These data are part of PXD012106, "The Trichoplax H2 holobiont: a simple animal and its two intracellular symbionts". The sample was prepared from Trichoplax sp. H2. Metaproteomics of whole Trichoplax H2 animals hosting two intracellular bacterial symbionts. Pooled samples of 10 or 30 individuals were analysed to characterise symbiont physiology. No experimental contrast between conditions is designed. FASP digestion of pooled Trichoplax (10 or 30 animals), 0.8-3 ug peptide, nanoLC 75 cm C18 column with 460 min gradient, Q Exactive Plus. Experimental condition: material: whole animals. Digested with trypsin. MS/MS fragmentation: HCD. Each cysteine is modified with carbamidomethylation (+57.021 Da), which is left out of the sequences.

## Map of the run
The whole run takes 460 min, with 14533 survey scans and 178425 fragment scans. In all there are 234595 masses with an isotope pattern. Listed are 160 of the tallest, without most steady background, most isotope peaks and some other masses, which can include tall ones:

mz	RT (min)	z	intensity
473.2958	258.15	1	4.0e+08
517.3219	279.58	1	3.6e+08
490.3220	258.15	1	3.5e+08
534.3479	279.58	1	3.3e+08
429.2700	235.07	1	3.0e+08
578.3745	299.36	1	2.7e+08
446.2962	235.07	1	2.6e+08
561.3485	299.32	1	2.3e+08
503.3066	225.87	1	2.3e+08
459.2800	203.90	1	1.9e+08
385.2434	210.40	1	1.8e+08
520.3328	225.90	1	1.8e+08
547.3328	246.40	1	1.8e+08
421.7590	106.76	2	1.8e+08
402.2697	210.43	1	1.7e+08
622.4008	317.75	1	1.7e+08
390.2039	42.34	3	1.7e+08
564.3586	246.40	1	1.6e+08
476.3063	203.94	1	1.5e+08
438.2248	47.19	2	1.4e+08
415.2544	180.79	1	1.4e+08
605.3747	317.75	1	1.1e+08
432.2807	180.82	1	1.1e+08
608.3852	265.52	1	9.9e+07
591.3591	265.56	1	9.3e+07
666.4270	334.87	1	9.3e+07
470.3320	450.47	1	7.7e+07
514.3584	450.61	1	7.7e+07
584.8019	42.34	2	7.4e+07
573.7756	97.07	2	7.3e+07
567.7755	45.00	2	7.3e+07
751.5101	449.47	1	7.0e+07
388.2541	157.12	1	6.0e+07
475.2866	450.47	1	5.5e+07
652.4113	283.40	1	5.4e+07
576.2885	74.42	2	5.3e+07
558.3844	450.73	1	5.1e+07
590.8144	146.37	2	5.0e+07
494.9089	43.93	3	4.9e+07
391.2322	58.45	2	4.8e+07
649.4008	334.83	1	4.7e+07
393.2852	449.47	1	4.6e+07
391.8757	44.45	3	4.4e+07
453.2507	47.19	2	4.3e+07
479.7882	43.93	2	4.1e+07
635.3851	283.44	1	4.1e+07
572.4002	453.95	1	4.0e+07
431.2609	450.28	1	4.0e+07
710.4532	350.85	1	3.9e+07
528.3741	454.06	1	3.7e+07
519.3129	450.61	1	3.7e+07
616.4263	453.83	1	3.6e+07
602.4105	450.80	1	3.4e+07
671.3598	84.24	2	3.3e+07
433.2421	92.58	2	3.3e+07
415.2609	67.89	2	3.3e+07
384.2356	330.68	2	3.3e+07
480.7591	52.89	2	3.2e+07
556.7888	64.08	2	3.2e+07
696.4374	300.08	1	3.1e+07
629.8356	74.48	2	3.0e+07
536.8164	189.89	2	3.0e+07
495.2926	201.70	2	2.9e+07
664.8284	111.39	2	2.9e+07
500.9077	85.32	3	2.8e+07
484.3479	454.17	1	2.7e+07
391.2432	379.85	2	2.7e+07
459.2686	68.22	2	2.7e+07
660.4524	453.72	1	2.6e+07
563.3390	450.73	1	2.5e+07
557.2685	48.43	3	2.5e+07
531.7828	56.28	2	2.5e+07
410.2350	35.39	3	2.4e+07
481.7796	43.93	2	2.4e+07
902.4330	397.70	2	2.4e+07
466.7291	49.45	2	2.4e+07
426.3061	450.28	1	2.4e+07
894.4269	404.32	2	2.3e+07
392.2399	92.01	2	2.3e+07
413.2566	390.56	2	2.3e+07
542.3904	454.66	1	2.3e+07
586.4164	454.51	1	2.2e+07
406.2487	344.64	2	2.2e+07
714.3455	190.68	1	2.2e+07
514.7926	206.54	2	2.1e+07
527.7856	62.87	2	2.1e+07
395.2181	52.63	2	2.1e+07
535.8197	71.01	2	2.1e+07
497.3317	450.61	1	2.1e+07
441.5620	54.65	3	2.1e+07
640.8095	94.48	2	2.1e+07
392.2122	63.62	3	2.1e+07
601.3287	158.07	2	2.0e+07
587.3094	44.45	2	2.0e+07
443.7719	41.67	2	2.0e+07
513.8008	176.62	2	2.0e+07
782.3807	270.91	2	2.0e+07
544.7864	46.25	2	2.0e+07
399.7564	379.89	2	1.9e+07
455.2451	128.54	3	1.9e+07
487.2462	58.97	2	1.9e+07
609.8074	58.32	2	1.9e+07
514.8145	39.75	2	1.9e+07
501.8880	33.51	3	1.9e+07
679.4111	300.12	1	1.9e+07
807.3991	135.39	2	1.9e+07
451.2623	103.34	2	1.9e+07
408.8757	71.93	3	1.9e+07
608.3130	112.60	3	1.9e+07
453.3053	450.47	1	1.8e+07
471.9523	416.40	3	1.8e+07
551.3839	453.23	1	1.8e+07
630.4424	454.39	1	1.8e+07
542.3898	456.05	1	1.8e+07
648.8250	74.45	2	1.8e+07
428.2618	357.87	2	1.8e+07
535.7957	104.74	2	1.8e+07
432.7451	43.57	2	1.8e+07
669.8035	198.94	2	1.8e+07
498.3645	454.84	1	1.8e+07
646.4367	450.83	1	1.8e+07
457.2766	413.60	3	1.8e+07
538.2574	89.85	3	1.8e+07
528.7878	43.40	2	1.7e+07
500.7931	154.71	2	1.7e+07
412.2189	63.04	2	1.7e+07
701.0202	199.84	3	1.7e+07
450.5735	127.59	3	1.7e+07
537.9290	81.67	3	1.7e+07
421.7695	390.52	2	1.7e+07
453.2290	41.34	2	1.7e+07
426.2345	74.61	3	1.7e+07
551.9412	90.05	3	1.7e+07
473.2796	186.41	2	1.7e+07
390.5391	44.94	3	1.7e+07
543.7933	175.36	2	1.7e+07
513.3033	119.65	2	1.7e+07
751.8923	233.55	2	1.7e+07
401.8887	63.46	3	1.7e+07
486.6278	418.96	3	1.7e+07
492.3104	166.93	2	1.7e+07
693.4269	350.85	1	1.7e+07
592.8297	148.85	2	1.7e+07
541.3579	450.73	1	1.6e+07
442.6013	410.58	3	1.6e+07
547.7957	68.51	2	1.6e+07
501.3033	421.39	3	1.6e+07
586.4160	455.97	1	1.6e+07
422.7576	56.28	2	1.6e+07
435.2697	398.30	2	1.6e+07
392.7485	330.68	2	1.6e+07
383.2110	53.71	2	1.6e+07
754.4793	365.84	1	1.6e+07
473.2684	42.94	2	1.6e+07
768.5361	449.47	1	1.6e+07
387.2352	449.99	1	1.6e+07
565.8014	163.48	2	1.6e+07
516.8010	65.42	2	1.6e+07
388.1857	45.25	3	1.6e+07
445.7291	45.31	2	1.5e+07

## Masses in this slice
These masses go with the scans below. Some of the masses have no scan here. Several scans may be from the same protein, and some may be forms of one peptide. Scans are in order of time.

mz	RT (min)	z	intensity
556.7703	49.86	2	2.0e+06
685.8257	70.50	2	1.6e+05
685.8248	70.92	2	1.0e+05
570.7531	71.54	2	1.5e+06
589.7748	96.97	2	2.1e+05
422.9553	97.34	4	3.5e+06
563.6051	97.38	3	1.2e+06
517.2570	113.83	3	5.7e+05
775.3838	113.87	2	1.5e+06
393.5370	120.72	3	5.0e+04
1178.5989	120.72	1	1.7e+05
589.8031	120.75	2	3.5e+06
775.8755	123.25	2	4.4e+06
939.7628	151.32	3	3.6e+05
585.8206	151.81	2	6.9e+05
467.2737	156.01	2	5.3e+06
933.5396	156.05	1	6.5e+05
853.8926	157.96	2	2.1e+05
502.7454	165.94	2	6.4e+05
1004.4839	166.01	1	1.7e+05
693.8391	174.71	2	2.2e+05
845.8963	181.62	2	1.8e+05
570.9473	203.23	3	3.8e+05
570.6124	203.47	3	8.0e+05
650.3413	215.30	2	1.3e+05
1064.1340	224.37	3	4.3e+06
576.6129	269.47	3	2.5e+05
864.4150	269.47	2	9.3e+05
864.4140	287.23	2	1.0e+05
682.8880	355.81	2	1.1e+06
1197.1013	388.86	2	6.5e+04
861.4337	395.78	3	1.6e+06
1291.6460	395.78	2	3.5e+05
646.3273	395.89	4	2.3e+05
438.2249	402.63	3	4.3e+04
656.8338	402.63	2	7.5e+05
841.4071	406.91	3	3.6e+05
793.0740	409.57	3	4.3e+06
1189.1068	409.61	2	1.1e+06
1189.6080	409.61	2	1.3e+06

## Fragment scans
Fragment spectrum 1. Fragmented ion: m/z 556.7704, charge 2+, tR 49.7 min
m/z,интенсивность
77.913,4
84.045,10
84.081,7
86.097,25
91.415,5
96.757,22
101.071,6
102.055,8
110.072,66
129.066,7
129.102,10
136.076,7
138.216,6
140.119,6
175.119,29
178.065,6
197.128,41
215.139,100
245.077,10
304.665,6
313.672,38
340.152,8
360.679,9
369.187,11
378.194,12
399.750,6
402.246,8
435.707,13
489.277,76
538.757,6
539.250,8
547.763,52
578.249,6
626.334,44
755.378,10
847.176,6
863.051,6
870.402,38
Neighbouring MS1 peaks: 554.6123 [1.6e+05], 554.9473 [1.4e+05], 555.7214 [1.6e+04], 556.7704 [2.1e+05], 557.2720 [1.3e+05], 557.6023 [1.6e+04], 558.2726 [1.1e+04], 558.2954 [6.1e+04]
Leading candidate: EIDEHSLNR
How sure: 0.99
Ion assignments: 84.045 = E-H2O immonium; 86.097 = L/I immonium; 102.055 = a1; 110.072 = H immonium; 175.119 = y1; 215.139 = a2; 245.077 = DE internal; 304.665 = y5-H2O^2+; 313.672 = y5^2+; 340.152 = b3-H2O; 369.187 = y6-H2O^2+; 378.194 = y6^2+; 402.246 = y3; 435.707 = y7^2+; 489.277 = y4; 547.763 = parent-H2O^2+; 626.334 = y5; 755.378 = y6; 870.402 = y7

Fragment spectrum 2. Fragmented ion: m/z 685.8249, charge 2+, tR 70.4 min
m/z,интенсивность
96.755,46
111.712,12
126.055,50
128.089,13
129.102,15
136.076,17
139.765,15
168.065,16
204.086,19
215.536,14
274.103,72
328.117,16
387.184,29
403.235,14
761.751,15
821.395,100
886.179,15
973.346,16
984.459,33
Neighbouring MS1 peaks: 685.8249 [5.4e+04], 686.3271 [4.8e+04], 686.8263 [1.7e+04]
Leading candidate: SDALYPSNSTTSK
How sure: 0.90
Ion assignments: 129.102 = y1-H2O; 136.076 = Y immonium; 274.103 = b3; 387.184 = b4; 821.395 = y8; 984.459 = y9

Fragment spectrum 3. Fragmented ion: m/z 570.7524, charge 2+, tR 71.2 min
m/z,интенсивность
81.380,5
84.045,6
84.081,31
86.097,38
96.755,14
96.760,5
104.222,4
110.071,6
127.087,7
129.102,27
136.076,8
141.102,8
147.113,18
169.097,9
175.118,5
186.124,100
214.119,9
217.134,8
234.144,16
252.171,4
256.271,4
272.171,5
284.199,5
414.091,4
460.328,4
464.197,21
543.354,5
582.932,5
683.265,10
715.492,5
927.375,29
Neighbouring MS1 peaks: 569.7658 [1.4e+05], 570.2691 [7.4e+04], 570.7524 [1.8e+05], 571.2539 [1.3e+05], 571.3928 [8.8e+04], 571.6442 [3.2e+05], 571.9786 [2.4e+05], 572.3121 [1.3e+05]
Leading candidate: NVPFCSSDSK
How sure: 0.90
Ion assignments: 84.081 = K-NH3 immonium; 129.102 = y1-H2O; 147.113 = y1; 186.124 = a2; 214.119 = b2; 234.144 = y2; 464.197 = y8^2+; 683.265 = y6

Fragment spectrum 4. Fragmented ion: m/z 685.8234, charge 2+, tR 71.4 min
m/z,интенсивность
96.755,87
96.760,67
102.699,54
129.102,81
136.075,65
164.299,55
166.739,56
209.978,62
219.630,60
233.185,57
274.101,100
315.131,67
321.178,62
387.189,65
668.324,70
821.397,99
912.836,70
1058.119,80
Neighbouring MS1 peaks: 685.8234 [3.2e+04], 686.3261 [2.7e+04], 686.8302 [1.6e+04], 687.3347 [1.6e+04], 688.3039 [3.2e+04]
The same precursor as scan 2. Recurring here: scan 2's b3, b4 and y8.
Leading candidate: SDALYPSNSTTSK
How sure: 0.90
Ion assignments: 129.102 = y1-H2O; 136.075 = Y immonium; 274.101 = b3; 387.189 = b4; 821.397 = y8

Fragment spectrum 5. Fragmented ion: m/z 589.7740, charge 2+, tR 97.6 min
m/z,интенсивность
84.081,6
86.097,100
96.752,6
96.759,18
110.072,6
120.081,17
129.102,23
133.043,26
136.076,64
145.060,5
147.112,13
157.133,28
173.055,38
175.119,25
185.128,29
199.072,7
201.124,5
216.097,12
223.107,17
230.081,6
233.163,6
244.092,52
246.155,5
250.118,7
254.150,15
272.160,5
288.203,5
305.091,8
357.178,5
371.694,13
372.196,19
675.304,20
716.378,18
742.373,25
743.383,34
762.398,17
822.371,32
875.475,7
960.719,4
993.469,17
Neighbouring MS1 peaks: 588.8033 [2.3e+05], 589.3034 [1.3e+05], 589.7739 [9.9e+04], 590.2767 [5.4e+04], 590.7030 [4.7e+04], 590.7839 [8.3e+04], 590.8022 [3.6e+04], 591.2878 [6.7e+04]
Leading candidate: DGALFNGNAGDK
How sure: 0.90
Ion assignments: 84.081 = K-NH3 immonium; 86.097 = L/I immonium; 120.081 = F immonium; 129.102 = y1-H2O; 145.060 = a2; 147.112 = y1; 173.055 = b2; 216.097 = a3; 244.092 = b3; 357.178 = b4; 675.304 = b7; 822.371 = y8

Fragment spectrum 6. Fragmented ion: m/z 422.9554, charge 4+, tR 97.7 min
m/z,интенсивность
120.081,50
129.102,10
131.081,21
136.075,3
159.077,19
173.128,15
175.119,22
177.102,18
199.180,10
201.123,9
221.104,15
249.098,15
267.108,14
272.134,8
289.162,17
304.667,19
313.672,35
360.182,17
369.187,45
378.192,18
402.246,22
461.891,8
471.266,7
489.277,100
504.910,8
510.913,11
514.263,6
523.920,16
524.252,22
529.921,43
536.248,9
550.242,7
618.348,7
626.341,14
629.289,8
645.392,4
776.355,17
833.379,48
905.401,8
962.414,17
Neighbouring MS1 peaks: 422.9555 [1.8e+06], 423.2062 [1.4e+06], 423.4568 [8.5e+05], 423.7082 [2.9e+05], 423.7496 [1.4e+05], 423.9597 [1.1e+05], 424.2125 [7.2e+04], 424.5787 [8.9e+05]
Against scan 1, the neutral mass is about 576.27 Da heavier. Shared peaks include scan 1's y1, y3, y4, y5, y5^2+ and y6^2+.
Leading candidate: TGFDREIDEHSLNR
How sure: 0.99
Ion assignments: 120.081 = F immonium; 131.081 = a2; 159.077 = b2; 173.128 = SL-CO internal; 175.119 = y1; 201.123 = SL internal; 249.098 = EH-H2O internal; 267.108 = EH internal; 272.134 = y2-NH3; 289.162 = y2; 304.667 = y5-H2O^2+; 313.672 = y5^2+; 369.187 = y6-H2O^2+; 378.192 = y6^2+; 402.246 = y3; 461.891 = y11^3+; 471.266 = y4-H2O; 489.277 = y4; 510.913 = y12^3+; 514.263 = DREI internal; 529.921 = y13^3+; 626.341 = y5

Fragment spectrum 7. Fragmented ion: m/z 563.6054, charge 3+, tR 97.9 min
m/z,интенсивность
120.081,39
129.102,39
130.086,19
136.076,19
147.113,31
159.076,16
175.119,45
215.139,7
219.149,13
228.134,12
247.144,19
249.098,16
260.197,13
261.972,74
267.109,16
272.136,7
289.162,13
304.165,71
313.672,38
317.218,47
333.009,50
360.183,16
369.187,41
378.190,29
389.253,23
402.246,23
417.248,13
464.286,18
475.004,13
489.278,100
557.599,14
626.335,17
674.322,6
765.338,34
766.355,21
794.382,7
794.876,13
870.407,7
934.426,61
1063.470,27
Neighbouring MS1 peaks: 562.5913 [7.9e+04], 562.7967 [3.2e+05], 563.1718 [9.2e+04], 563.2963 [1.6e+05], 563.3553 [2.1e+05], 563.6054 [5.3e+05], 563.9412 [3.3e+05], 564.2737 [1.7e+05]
Same neutral mass as scan 6, at another charge and at about the same time. Recurring here: scan 6's b2, y1, y2, y3, y4, y5, y5^2+ and y6^2+.
Leading candidate: TGFDREIDEHSLNR
How sure: 0.99
Ion assignments: 120.081 = F immonium; 159.076 = b2; 175.119 = y1; 228.134 = LN internal; 249.098 = EH-H2O internal; 267.109 = EH internal; 272.136 = y2-NH3; 289.162 = y2; 313.672 = y5^2+; 369.187 = y6-H2O^2+; 378.190 = y6^2+; 402.246 = y3; 489.278 = y4; 557.599 = parent-H2O^3+; 626.335 = y5; 794.382 = y13^2+; 870.407 = y7; 934.426 = b8; 1063.470 = b9

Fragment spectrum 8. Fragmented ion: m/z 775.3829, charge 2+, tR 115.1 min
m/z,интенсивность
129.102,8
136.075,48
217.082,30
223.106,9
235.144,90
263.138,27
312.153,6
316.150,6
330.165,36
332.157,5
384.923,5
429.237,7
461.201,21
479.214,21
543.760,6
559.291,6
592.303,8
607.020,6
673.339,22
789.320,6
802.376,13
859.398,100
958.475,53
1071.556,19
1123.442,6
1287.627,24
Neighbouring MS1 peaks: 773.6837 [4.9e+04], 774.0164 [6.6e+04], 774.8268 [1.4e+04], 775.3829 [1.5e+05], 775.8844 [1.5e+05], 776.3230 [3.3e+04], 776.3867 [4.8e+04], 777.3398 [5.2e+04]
Leading candidate: YVSEIVGENGAANAR
How sure: 0.99
Ion assignments: 136.075 = Y immonium; 217.082 = SE internal; 235.144 = a2; 263.138 = b2; 312.153 = SEI-H2O internal; 316.150 = VSE internal; 330.165 = SEI internal; 332.157 = b3-H2O; 429.237 = VSEI internal; 461.201 = b4-H2O; 479.214 = b4; 559.291 = y6; 592.303 = b5; 673.339 = y7; 802.376 = y8; 859.398 = y9; 958.475 = y10; 1071.556 = y11; 1287.627 = y13

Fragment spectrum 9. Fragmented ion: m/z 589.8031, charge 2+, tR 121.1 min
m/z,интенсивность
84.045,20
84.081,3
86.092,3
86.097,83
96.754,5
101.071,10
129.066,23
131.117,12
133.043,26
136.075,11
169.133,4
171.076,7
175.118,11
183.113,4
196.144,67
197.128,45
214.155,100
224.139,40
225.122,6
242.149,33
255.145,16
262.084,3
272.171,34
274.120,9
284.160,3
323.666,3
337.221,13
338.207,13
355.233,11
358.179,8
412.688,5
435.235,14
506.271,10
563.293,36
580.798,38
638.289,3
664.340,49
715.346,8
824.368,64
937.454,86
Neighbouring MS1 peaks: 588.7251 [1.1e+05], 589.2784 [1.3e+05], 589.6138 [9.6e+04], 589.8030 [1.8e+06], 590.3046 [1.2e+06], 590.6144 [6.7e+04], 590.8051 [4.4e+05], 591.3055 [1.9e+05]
Leading candidate: QILCTGAYPR
How sure: 0.99
Ion assignments: 84.045 = Q-NH3 immonium; 86.097 = L/I immonium; 101.071 = a1; 129.066 = GA internal; 133.043 = C(cam) immonium; 136.075 = Y immonium; 175.118 = y1; 214.155 = a2; 224.139 = b2-H2O; 225.122 = b2-NH3; 242.149 = b2; 255.145 = y2-NH3; 262.084 = CT internal; 272.171 = y2; 274.120 = LC internal; 323.666 = y6-H2O^2+; 337.221 = b3-H2O; 338.207 = b3-NH3; 355.233 = b3; 412.688 = y7^2+; 435.235 = y3; 506.271 = y4; 563.293 = y5; 580.798 = parent-H2O^2+; 664.340 = y6; 824.368 = y7; 937.454 = y8

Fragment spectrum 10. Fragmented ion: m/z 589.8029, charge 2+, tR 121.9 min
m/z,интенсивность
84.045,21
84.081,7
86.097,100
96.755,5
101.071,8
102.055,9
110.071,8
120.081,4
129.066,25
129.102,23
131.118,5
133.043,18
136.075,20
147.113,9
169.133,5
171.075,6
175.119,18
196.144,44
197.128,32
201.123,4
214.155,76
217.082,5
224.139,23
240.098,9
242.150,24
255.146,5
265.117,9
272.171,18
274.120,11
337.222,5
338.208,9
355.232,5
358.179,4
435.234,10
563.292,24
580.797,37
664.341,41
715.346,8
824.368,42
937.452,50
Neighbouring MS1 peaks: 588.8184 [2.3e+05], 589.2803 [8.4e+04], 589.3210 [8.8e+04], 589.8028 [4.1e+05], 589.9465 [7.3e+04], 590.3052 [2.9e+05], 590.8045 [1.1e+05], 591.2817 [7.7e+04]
Same precursor as scan 9. Recurring here: scan 9's b3, y1, y2, y3, y5, y6, y7 and y8.
Leading candidate: QILCTGAYPR
How sure: 0.99
Ion assignments: 84.045 = Q-NH3 immonium; 86.097 = L/I immonium; 101.071 = a1; 129.066 = GA internal; 133.043 = C(cam) immonium; 136.075 = Y immonium; 175.119 = y1; 214.155 = a2; 224.139 = b2-H2O; 242.150 = b2; 255.146 = y2-NH3; 272.171 = y2; 274.120 = LC internal; 337.222 = b3-H2O; 338.208 = b3-NH3; 355.232 = b3; 435.234 = y3; 563.292 = y5; 580.797 = parent-H2O^2+; 664.341 = y6; 824.368 = y7; 937.452 = y8

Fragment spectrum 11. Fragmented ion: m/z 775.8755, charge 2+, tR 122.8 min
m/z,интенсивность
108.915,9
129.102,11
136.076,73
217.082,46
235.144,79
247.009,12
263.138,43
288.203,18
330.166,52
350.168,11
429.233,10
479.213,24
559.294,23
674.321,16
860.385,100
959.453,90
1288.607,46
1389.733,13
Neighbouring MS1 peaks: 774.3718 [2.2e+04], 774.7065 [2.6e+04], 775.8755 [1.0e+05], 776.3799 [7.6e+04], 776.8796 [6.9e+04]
Compared with scan 8, this peptide measures about 0.99 Da heavier. Recurring here: scan 8's b2, b4 and y6. Moved by the same mass: scan 8's y7 to 674.321, y9 to 860.385, y10 to 959.453, y13 to 1288.607.
Leading candidate: YVSEIVGEN[Deamidated]GAANAR
How sure: 0.99
Ion assignments: 136.076 = Y immonium; 217.082 = SE internal; 235.144 = a2; 263.138 = b2; 330.166 = SEI internal; 350.168 = b3; 429.233 = VSEI internal; 479.213 = b4; 559.294 = y6; 674.321 = y7; 860.385 = y9; 959.453 = y10; 1288.607 = y13

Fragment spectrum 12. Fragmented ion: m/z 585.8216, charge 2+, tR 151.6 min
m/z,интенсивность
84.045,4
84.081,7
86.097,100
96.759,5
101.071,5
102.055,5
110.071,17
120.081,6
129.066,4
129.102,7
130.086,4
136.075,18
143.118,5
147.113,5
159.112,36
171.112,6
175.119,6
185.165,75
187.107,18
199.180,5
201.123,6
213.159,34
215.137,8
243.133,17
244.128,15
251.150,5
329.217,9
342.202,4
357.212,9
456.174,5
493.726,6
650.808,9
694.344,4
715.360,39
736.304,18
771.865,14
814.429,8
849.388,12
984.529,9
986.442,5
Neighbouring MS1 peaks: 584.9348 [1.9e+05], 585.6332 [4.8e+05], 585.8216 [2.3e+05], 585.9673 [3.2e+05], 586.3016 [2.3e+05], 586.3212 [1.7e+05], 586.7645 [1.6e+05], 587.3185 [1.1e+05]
Leading candidate: SVGLVPENDLK
How sure: 0.99
Ion assignments: 84.045 = E-H2O immonium; 84.081 = K-NH3 immonium; 86.097 = L/I immonium; 102.055 = E immonium; 129.102 = y1-H2O; 130.086 = y1-NH3; 143.118 = GL-CO internal; 147.113 = y1; 159.112 = a2; 171.112 = GL internal; 185.165 = LV-CO internal; 187.107 = b2; 213.159 = LV internal; 244.128 = b3; 329.217 = a4; 357.212 = b4; 456.174 = PEND internal; 715.360 = y6; 814.429 = y7; 984.529 = y9

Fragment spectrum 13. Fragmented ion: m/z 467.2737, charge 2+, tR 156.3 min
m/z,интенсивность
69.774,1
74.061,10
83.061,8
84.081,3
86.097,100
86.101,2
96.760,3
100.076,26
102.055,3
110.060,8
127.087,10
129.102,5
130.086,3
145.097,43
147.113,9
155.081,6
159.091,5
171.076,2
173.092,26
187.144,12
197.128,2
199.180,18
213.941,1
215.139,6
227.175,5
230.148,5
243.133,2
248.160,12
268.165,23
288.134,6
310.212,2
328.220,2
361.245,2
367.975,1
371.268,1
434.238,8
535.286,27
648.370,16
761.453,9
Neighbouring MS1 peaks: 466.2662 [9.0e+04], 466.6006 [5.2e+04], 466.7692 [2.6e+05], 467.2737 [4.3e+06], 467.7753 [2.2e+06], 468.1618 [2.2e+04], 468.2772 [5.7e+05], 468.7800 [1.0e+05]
Leading candidate: ATLITWTK
How sure: 0.99
Ion assignments: 74.061 = T immonium; 84.081 = K-NH3 immonium; 86.097 = L/I immonium; 129.102 = y1-H2O; 130.086 = y1-NH3; 145.097 = a2; 147.113 = y1; 155.081 = b2-H2O; 159.091 = W immonium; 173.092 = b2; 187.144 = TL-CO internal; 197.128 = TL-H2O internal; 199.180 = LI-CO internal; 215.139 = TL internal; 227.175 = LI internal; 230.148 = y2-H2O; 248.160 = y2; 268.165 = b3-H2O; 288.134 = TW internal; 310.212 = TLI-H2O internal; 328.220 = TLI internal; 434.238 = y3; 535.286 = y4; 648.370 = y5; 761.453 = y6

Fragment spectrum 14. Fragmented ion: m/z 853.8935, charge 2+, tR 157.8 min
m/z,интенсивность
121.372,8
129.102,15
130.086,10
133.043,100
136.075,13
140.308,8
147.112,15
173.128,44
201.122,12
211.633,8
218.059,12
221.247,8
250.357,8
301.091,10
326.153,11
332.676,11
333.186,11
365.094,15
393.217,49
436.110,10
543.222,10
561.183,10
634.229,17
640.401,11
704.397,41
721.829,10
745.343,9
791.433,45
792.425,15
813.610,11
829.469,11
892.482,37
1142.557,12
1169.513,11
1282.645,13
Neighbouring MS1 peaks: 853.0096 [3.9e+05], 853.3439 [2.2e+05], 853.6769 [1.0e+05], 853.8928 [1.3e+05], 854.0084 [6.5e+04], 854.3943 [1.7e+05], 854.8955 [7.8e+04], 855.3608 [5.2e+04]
Leading candidate: SLCGM[Oxidation]SYTSPTIM[Oxidation]VK
How sure: 0.99
Ion assignments: 129.102 = y1-H2O; 130.086 = y1-NH3; 133.043 = C(cam) immonium; 136.075 = Y immonium; 147.112 = y1; 173.128 = a2; 201.122 = b2; 218.059 = CG internal; 365.094 = CGM[Oxidation] internal; 393.217 = y3; 634.229 = b6-H2O; 640.401 = y6-CH4SO; 704.397 = y6; 791.433 = y7; 892.482 = y8; 1142.557 = y10

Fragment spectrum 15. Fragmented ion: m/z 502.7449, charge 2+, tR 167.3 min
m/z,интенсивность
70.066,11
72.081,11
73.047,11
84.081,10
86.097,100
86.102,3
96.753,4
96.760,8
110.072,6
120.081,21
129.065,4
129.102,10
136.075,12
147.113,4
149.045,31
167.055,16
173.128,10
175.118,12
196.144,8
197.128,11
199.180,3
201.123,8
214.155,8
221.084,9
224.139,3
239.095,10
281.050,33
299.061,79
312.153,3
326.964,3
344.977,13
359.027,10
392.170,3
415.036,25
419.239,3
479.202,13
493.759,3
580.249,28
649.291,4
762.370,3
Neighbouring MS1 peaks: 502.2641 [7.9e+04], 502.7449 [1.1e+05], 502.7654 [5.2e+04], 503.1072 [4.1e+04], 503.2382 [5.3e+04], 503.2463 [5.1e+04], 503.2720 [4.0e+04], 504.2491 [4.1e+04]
Leading candidate: [Gln->pyro-Glu]-QISLTSCGR
How sure: 0.99
Ion assignments: 86.097 = L/I immonium; 175.118 = y1; 197.128 = a2; 312.153 = b3; 392.170 = y3; 479.202 = y4; 580.249 = y5

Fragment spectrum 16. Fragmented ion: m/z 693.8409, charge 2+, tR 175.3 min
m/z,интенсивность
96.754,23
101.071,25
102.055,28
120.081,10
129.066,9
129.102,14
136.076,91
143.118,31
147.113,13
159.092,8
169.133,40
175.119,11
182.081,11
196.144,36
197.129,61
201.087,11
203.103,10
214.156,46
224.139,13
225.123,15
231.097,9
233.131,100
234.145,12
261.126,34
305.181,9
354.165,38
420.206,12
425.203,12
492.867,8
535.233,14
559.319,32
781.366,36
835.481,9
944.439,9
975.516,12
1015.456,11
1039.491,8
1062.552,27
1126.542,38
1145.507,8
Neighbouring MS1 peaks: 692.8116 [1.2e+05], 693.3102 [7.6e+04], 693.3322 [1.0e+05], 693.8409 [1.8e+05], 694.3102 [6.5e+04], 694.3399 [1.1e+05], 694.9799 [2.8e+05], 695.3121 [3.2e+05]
Leading candidate: QIEAYFVDDASK with an M+1 precursor
How sure: 0.90
Ion assignments: 101.071 = a1; 102.055 = E immonium; 120.081 = F immonium; 129.102 = y1-H2O; 136.076 = Y immonium; 147.113 = y1; 214.156 = a2; 224.139 = b2-H2O; 225.123 = b2-NH3; 234.145 = y2; 305.181 = y3; 354.165 = b3-NH3; 420.206 = y4; 425.203 = b4-NH3; 535.233 = y5; 781.366 = y7; 944.439 = y8; 1015.456 = y9

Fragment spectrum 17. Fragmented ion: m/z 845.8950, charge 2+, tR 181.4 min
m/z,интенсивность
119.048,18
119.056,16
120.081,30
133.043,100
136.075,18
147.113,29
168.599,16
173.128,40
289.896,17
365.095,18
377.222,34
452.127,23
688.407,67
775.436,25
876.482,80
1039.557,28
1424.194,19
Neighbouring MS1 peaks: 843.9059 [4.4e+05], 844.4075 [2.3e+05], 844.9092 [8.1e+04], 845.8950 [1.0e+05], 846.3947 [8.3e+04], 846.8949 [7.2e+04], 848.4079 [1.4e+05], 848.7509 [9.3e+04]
Against scan 14, the neutral mass is about 16.00 Da lighter. The peaks in common include scan 14's y1. Shifted by that mass: scan 14's y3 to 377.222, y6 to 688.407, y7 to 775.436, y8 to 876.482.
Leading candidate: SLCGM[Oxidation]SYTSPTIMVK
How sure: 0.90
Ion assignments: 133.043 = C(cam) immonium; 136.075 = Y immonium; 147.113 = y1; 173.128 = a2; 365.095 = CGM[Oxidation] internal; 377.222 = y3; 452.127 = CGM[Oxidation]S internal; 688.407 = y6; 775.436 = y7; 876.482 = y8; 1039.557 = y9

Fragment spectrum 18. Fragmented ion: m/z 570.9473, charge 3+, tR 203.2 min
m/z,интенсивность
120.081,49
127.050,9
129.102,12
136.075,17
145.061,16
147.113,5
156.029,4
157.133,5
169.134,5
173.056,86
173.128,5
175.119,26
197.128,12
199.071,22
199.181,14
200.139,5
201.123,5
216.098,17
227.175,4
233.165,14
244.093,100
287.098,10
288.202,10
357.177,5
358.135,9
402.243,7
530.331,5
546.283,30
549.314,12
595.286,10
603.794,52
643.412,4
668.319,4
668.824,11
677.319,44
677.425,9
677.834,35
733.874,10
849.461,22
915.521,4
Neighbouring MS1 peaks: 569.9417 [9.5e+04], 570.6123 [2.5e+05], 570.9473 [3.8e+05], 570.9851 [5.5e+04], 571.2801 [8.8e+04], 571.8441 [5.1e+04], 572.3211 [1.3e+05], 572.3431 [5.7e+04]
Leading candidate: DGALFN[Deamidated]GNAGDKFNIR with an M+1 precursor
How sure: 0.90
Ion assignments: 120.081 = F immonium; 145.061 = a2; 173.056 = b2; 175.119 = y1; 216.098 = a3; 244.093 = b3; 287.098 = N[Deamidated]GN internal; 288.202 = y2; 357.177 = b4; 358.135 = N[Deamidated]GNA internal; 402.243 = y3; 546.283 = y10^2+; 549.314 = y4; 595.286 = y11-NH3^2+; 603.794 = y11^2+; 668.319 = y12-H2O^2+; 668.824 = y12-NH3^2+; 733.874 = y13^2+; 849.461 = y7

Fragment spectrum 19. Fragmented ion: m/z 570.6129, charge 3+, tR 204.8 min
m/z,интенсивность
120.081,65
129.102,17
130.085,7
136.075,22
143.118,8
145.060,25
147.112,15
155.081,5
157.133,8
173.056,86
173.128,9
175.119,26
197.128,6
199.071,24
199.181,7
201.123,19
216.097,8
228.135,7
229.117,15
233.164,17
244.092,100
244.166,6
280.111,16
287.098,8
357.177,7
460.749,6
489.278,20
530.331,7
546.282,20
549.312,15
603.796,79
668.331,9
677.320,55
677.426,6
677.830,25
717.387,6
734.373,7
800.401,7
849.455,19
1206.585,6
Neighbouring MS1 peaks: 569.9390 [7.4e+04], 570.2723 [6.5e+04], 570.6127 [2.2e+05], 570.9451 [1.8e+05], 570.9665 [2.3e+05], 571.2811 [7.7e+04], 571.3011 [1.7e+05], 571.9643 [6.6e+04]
Compared with scan 5, this peptide measures about 531.28 Da heavier. Shared peaks include that scan's b2, b3 and b4.
Leading candidate: DGALFN[Deamidated]GNAGDKFNIR
How sure: 0.98
Ion assignments: 120.081 = F immonium; 145.060 = a2; 173.056 = b2; 175.119 = y1; 216.097 = a3; 228.135 = NI internal; 244.092 = b3; 287.098 = N[Deamidated]GN internal; 357.177 = b4; 460.749 = y8^2+; 546.282 = y10^2+; 549.312 = y4; 603.796 = y11^2+; 668.331 = y12-H2O^2+; 849.455 = y7; 1206.585 = y11

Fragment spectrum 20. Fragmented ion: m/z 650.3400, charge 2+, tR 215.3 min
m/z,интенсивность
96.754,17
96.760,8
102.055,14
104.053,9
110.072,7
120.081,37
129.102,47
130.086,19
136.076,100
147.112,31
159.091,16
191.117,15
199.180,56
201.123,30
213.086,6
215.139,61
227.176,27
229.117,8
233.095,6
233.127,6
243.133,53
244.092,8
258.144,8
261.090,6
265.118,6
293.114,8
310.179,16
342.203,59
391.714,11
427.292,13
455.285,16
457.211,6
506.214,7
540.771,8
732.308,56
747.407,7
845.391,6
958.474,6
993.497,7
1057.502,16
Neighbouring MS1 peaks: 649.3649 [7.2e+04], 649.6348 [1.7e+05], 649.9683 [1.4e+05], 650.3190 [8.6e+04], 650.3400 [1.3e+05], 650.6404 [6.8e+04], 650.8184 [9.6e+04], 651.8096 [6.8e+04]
Leading candidate: LLDILPECGNR
How sure: 0.99
Ion assignments: 102.055 = E immonium; 199.180 = a2; 227.176 = b2; 342.203 = b3; 427.292 = a4; 455.285 = b4; 506.214 = y4; 732.308 = y6; 845.391 = y7; 958.474 = y8; 993.497 = b9-H2O

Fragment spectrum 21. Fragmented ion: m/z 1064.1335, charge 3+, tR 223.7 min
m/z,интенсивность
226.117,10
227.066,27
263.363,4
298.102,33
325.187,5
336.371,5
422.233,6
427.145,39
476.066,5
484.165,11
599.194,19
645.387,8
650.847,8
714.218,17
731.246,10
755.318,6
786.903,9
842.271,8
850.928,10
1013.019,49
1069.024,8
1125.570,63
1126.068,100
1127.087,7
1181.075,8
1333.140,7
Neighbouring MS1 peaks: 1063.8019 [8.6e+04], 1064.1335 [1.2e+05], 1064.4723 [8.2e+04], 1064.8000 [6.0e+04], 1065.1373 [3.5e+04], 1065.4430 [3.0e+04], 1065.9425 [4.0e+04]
Leading candidate: no reliable match

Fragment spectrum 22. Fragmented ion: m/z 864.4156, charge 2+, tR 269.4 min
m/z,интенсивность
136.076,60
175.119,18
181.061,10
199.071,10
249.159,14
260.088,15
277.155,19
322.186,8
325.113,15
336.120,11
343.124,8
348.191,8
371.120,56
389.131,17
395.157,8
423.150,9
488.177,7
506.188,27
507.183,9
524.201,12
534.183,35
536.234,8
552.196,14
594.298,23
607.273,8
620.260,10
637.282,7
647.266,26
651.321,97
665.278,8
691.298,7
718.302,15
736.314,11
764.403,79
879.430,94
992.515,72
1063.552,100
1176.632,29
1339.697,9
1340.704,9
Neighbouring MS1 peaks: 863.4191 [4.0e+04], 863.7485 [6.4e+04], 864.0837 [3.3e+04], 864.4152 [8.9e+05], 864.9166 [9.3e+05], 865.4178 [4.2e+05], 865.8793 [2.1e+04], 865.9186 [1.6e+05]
Leading candidate: ESGDYLALDIGGTNFR
How sure: 0.99
Ion assignments: 136.076 = Y immonium; 175.119 = y1; 199.071 = b2-H2O; 249.159 = YL-CO internal; 260.088 = SGD internal; 277.155 = YL internal; 322.186 = y2; 336.120 = GDY internal; 348.191 = YLA internal; 371.120 = b4-H2O; 389.131 = b4; 423.150 = SGDY internal; 524.201 = a5; 534.183 = b5-H2O; 552.196 = b5; 594.298 = y5; 637.282 = a6; 647.266 = b6-H2O; 651.321 = y6; 665.278 = b6; 718.302 = b7-H2O; 736.314 = b7; 764.403 = y7; 879.430 = y8; 992.515 = y9; 1063.552 = y10; 1176.632 = y11; 1339.697 = y12; 1340.704 = y12 13C

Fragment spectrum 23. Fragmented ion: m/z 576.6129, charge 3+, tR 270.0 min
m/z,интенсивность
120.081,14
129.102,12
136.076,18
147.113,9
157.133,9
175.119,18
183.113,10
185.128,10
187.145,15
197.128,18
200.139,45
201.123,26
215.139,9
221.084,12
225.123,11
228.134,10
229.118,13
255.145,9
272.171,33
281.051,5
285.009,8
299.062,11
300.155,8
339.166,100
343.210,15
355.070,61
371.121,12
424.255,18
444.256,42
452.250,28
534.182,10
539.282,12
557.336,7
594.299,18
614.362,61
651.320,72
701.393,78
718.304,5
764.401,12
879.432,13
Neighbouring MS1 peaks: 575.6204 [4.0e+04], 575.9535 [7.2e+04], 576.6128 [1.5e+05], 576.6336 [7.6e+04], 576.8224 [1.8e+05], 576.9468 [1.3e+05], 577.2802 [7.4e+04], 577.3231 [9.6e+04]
Same neutral mass as scan 22, at another charge. Recurring here: that scan's y1, y5, y6, y7 and y8.
Leading candidate: ESGDYLALDIGGTNFR
How sure: 0.90
Ion assignments: 120.081 = F immonium; 136.076 = Y immonium; 175.119 = y1; 228.134 = IGG internal; 300.155 = ALD internal; 371.121 = b4-H2O; 534.182 = b5-H2O; 594.299 = y5; 651.320 = y6; 718.304 = b7-H2O; 764.401 = y7; 879.432 = y8

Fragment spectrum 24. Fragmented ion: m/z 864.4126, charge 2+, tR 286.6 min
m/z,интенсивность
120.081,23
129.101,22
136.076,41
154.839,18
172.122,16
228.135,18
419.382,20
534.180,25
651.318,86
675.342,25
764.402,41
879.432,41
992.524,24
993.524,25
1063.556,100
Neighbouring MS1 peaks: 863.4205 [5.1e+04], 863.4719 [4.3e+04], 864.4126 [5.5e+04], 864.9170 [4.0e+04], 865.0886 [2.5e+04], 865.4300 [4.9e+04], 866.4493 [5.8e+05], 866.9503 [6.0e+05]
Same precursor as scan 22, but 17 min later. Recurring here: scan 22's y6, y7, y8, y9 and y10.
Leading candidate: ESGDYLALDIGGTNFR
How sure: 0.90
Ion assignments: 120.081 = F immonium; 136.076 = Y immonium; 228.135 = IGG internal; 534.180 = b5-H2O; 651.318 = y6; 764.402 = y7; 879.432 = y8; 992.524 = y9; 993.524 = y9 13C; 1063.556 = y10

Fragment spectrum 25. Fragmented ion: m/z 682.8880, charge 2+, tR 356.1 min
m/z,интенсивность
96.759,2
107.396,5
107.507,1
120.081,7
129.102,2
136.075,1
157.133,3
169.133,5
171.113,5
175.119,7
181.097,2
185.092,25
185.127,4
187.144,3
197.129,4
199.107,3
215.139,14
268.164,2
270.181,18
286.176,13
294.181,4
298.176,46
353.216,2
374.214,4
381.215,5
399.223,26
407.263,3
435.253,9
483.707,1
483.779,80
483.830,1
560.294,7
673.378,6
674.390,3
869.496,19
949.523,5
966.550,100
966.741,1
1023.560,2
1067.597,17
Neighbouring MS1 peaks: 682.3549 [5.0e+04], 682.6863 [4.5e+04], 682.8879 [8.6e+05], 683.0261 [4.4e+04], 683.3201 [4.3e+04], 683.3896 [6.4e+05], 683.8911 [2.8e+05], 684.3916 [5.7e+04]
Leading candidate: unassigned

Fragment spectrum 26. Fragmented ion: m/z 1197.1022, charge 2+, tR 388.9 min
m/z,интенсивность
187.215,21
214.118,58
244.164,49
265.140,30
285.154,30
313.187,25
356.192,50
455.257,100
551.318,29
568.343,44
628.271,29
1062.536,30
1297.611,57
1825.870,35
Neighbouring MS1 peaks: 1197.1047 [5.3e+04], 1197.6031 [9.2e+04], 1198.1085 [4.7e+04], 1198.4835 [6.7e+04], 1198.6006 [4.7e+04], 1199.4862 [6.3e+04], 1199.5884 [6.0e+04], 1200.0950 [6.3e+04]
Leading candidate: VNVAAIVNDTVGTLM[Oxidation]ASAYENPK
How sure: 0.90
Ion assignments: 214.118 = b2; 244.164 = y2; 285.154 = NVA internal; 313.187 = b3; 356.192 = NVAA internal; 455.257 = b5; 551.318 = b6-NH3; 568.343 = b6; 1297.611 = y12; 1825.870 = y17

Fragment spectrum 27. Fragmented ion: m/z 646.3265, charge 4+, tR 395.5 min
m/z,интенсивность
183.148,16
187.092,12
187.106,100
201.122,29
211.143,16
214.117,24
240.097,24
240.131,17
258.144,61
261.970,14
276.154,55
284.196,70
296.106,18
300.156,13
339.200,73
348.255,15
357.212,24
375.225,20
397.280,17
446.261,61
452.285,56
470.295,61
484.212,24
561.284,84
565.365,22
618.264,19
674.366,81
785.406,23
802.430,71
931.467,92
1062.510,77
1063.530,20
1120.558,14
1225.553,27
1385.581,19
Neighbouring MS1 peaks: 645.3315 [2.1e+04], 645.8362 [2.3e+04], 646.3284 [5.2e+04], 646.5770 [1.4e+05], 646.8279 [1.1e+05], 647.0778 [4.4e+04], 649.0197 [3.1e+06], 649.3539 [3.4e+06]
Leading candidate: SVIGLIIGTGTNACYMEQLDAVEK
How sure: 0.99
Ion assignments: 187.106 = b2; 258.144 = y2-H2O; 276.154 = y2; 284.196 = IGL internal; 300.156 = LDA internal; 339.200 = b4-H2O; 357.212 = b4; 375.225 = y3; 397.280 = IGLI internal; 446.261 = y4; 452.285 = b5-H2O; 470.295 = b5; 561.284 = y5; 565.365 = b6-H2O; 674.366 = y6; 785.406 = y7-NH3; 802.430 = y7; 931.467 = y8; 1062.510 = y9; 1225.553 = y10; 1385.581 = y11

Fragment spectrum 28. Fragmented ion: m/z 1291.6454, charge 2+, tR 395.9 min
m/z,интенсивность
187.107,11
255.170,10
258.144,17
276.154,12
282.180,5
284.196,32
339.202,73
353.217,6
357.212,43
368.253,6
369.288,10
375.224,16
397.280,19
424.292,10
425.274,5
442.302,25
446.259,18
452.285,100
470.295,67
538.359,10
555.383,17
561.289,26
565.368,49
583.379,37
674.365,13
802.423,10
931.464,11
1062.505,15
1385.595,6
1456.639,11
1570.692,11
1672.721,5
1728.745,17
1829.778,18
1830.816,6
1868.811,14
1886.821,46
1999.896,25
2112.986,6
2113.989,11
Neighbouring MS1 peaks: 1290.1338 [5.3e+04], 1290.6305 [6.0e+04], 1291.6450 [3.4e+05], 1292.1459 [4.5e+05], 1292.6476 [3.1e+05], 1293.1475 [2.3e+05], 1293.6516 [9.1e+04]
The same neutral mass as scan 27, at another charge and at about the same time. Recurring here: that scan's y3, y4, y5, y6, y7, y8, y9 and y11.
Leading candidate: SVIGLIIGTGTNACYMEQLDAVEK
How sure: 0.99
Ion assignments: 187.107 = b2; 258.144 = y2-H2O; 276.154 = y2; 282.180 = b3-H2O; 284.196 = IGL internal; 339.202 = b4-H2O; 357.212 = b4; 375.224 = y3; 397.280 = IGLI internal; 442.302 = a5; 446.259 = y4; 452.285 = b5-H2O; 470.295 = b5; 555.383 = a6; 561.289 = y5; 565.368 = b6-H2O; 583.379 = b6; 674.365 = y6; 802.423 = y7; 931.464 = y8; 1062.505 = y9; 1385.595 = y11; 1456.639 = y12; 1570.692 = y13; 1728.745 = y15; 1829.778 = y16; 1868.811 = y17-H2O; 1886.821 = y17; 1999.896 = y18; 2112.986 = y19; 2113.989 = y19 13C

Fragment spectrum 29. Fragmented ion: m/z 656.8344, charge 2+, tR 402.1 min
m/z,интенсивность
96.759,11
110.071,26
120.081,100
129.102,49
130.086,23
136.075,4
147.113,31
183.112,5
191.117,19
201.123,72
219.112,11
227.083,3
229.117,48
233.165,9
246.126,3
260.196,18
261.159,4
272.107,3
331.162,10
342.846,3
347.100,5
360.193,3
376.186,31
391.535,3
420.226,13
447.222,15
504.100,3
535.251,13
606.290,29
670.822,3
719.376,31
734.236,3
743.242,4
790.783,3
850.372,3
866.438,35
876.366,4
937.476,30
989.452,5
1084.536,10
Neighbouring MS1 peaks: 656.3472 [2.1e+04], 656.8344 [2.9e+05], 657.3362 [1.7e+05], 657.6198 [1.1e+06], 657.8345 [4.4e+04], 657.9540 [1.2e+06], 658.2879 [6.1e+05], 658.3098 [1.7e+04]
Leading candidate: DLFAFIADCIK
How sure: 0.99
Ion assignments: 120.081 = F immonium; 129.102 = y1-H2O; 130.086 = y1-NH3; 147.113 = y1; 191.117 = FA-CO internal; 201.123 = a2; 219.112 = FA internal; 229.117 = b2; 233.165 = LF-CO internal; 260.196 = y2; 261.159 = LF internal; 347.100 = ADC internal; 360.193 = y6^2+; 376.186 = b3; 420.226 = y3; 447.222 = b4; 535.251 = y4; 606.290 = y5; 719.376 = y6; 866.438 = y7; 937.476 = y8

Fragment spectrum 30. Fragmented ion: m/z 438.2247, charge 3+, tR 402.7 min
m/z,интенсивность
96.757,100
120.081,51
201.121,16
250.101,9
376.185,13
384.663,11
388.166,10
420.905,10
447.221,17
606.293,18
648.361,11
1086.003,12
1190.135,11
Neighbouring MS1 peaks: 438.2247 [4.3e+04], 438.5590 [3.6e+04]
Same neutral mass as scan 29, in a different charge state. The peaks in common include scan 29's b3, b4 and y5.
Leading candidate: DLFAFIADCIK
How sure: 0.90
Ion assignments: 120.081 = F immonium; 201.121 = a2; 376.185 = b3; 447.221 = b4; 606.293 = y5

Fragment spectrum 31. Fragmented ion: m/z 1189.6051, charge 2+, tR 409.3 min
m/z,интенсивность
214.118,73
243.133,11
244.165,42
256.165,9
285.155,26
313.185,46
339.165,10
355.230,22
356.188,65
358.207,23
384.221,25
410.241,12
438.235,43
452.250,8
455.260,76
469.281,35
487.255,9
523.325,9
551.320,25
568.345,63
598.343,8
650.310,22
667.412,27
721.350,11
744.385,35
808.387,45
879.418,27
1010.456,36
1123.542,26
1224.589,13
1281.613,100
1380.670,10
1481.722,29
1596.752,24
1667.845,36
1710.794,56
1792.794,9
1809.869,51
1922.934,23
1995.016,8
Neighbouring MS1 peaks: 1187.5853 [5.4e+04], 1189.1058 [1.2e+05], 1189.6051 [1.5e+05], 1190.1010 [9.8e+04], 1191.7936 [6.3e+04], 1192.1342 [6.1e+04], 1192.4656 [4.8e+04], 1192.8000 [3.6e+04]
Leading candidate: VNVAAIVNDTVGTLMASAYENPK with an M+1 precursor
How sure: 0.99
Ion assignments: 214.118 = b2; 244.165 = y2; 256.165 = AAI internal; 285.155 = NVA internal; 313.185 = b3; 355.230 = VAAI internal; 358.207 = y3; 384.221 = b4; 438.235 = b5-NH3; 455.260 = b5; 487.255 = y4; 551.320 = b6-NH3; 568.345 = b6; 650.310 = y5; 667.412 = b7; 721.350 = y6; 808.387 = y7; 879.418 = y8; 1010.456 = y9; 1123.542 = y10; 1224.589 = y11; 1281.613 = y12; 1380.670 = y13; 1481.722 = y14; 1596.752 = y15; 1710.794 = y16; 1809.869 = y17; 1922.934 = y18

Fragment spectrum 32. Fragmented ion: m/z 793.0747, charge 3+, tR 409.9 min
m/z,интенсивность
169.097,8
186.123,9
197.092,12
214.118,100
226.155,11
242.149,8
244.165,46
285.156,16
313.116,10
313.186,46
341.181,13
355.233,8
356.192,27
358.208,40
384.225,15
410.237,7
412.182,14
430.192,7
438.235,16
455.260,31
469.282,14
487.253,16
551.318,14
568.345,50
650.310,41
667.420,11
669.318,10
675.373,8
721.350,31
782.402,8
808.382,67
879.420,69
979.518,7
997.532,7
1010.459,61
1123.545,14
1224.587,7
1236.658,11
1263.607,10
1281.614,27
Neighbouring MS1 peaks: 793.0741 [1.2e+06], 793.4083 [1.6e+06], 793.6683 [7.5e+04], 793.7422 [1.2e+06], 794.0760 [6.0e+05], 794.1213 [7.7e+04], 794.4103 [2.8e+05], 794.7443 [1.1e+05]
Compared with scan 26, the neutral mass is about 15.99 Da lighter. Shared peaks include that scan's b2, b3, b5, b6 and y2. Moved by the same mass: that scan's y12 to 1281.614.
Leading candidate: VNVAAIVNDTVGTLMASAYENPK
How sure: 0.99
Ion assignments: 186.123 = a2; 197.092 = b2-NH3; 214.118 = b2; 226.155 = y2-H2O; 242.149 = VAA internal; 244.165 = y2; 285.156 = NVA internal; 313.186 = b3; 341.181 = y3-NH3; 355.233 = VAAI internal; 356.192 = NVAA internal; 358.208 = y3; 384.225 = b4; 430.192 = VNDT internal; 438.235 = b5-NH3; 455.260 = b5; 487.253 = y4; 551.318 = b6-NH3; 568.345 = b6; 650.310 = y5; 721.350 = y6; 808.382 = y7; 879.420 = y8; 979.518 = b10-H2O; 997.532 = b10; 1010.459 = y9; 1123.545 = y10; 1224.587 = y11; 1236.658 = b13-H2O; 1263.607 = y12-H2O; 1281.614 = y12

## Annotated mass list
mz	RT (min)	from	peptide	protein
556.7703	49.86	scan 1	EIDEHSLNR	Phosphotransferase (B3S8Y6)
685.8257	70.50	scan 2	SDALYPSNSTTSK	CARD domain-containing protein (B3SDN9)
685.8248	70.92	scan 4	SDALYPSNSTTSK	CARD domain-containing protein (B3SDN9)
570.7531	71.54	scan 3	NVPFCSSDSK	Expressed protein (B3SEM6)
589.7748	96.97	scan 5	DGALFNGNAGDK	Phosphotransferase (B3S8Y6)
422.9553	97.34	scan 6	TGFDREIDEHSLNR	Phosphotransferase (B3S8Y6)
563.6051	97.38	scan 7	TGFDREIDEHSLNR	Phosphotransferase (B3S8Y6)
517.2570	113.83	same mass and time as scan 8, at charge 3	YVSEIVGENGAANAR	Phosphotransferase (B3S8Y6)
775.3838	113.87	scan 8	YVSEIVGENGAANAR	Phosphotransferase (B3S8Y6)
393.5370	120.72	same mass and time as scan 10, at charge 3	QILCTGAYPR	Expressed protein (B3SEM6)
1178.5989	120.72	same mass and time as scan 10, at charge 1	QILCTGAYPR	Expressed protein (B3SEM6)
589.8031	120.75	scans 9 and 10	QILCTGAYPR	Expressed protein (B3SEM6)
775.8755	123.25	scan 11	YVSEIVGEN[Deamidated]GAANAR	Phosphotransferase (B3S8Y6)
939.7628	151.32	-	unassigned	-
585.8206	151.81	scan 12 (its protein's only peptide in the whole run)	SVGLVPENDLK	Thioredoxin (B3RM61) (rests on one peptide)
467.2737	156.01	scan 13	ATLITWTK	Phosphotransferase (B3S8Y6)
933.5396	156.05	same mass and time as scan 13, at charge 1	ATLITWTK	Phosphotransferase (B3S8Y6)
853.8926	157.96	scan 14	SLCGM[Oxidation]SYTSPTIM[Oxidation]VK	Expressed protein (B3SEM6)
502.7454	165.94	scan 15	[Gln->pyro-Glu]-QISLTSCGR	Expressed protein (B3SEM6)
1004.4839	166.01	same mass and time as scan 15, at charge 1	[Gln->pyro-Glu]-QISLTSCGR	Expressed protein (B3SEM6)
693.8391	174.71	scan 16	QIEAYFVDDASK with an M+1 precursor	Enoyl reductase (ER) domain-containing protein (B3S894)
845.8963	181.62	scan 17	SLCGM[Oxidation]SYTSPTIMVK	Expressed protein (B3SEM6)
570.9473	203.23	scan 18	DGALFN[Deamidated]GNAGDKFNIR with an M+1 precursor	Phosphotransferase (B3S8Y6)
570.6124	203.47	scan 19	DGALFN[Deamidated]GNAGDKFNIR	Phosphotransferase (B3S8Y6)
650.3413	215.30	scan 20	LLDILPECGNR	CARD domain-containing protein (B3SDN9)
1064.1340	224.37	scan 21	unassigned	-
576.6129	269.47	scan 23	ESGDYLALDIGGTNFR	Phosphotransferase (B3S8Y6)
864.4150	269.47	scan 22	ESGDYLALDIGGTNFR	Phosphotransferase (B3S8Y6)
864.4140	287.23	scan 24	ESGDYLALDIGGTNFR	Phosphotransferase (B3S8Y6)
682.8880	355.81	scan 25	unassigned	-
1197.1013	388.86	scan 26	VNVAAIVNDTVGTLM[Oxidation]ASAYENPK	Phosphotransferase (B3S8Y6)
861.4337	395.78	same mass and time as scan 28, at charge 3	SVIGLIIGTGTNACYMEQLDAVEK	Phosphotransferase (B3S8Y6)
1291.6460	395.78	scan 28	SVIGLIIGTGTNACYMEQLDAVEK	Phosphotransferase (B3S8Y6)
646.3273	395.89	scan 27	SVIGLIIGTGTNACYMEQLDAVEK	Phosphotransferase (B3S8Y6)
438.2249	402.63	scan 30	DLFAFIADCIK	Phosphotransferase (B3S8Y6)
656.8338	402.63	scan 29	DLFAFIADCIK	Phosphotransferase (B3S8Y6)
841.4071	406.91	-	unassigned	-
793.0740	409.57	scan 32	VNVAAIVNDTVGTLMASAYENPK	Phosphotransferase (B3S8Y6)
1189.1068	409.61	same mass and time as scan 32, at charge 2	VNVAAIVNDTVGTLMASAYENPK	Phosphotransferase (B3S8Y6)
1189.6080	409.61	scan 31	VNVAAIVNDTVGTLMASAYENPK with an M+1 precursor	Phosphotransferase (B3S8Y6)

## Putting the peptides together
- Scans 1, 5, 6, 7, 8, 11, 13, 18, 19, 22, 23, 24, 26, 27, 28, 29, 30, 31 and 32: 10 peptides of Phosphotransferase (TRIADDRAFT_50939, B3S8Y6, Trichoplax adhaerens). These scans cover residues 28-43, 74-84, 115-122, 151-197, 228-241, 269-284 and 291-305 of its 410 residues.
- Scans 2, 4 and 20: 2 peptides of CARD domain-containing protein (TRIADDRAFT_62397, B3SDN9, Trichoplax adhaerens). These scans cover residues 480-492 and 749-759 of its 878 residues.
- Scans 3, 9, 10, 14, 15 and 17: 4 peptides of Expressed protein (TRIADDRAFT_64428, B3SEM6, Trichoplax adhaerens). These scans cover residues 40-54, 84-93, 138-146 and 208-217 of its 285 residues.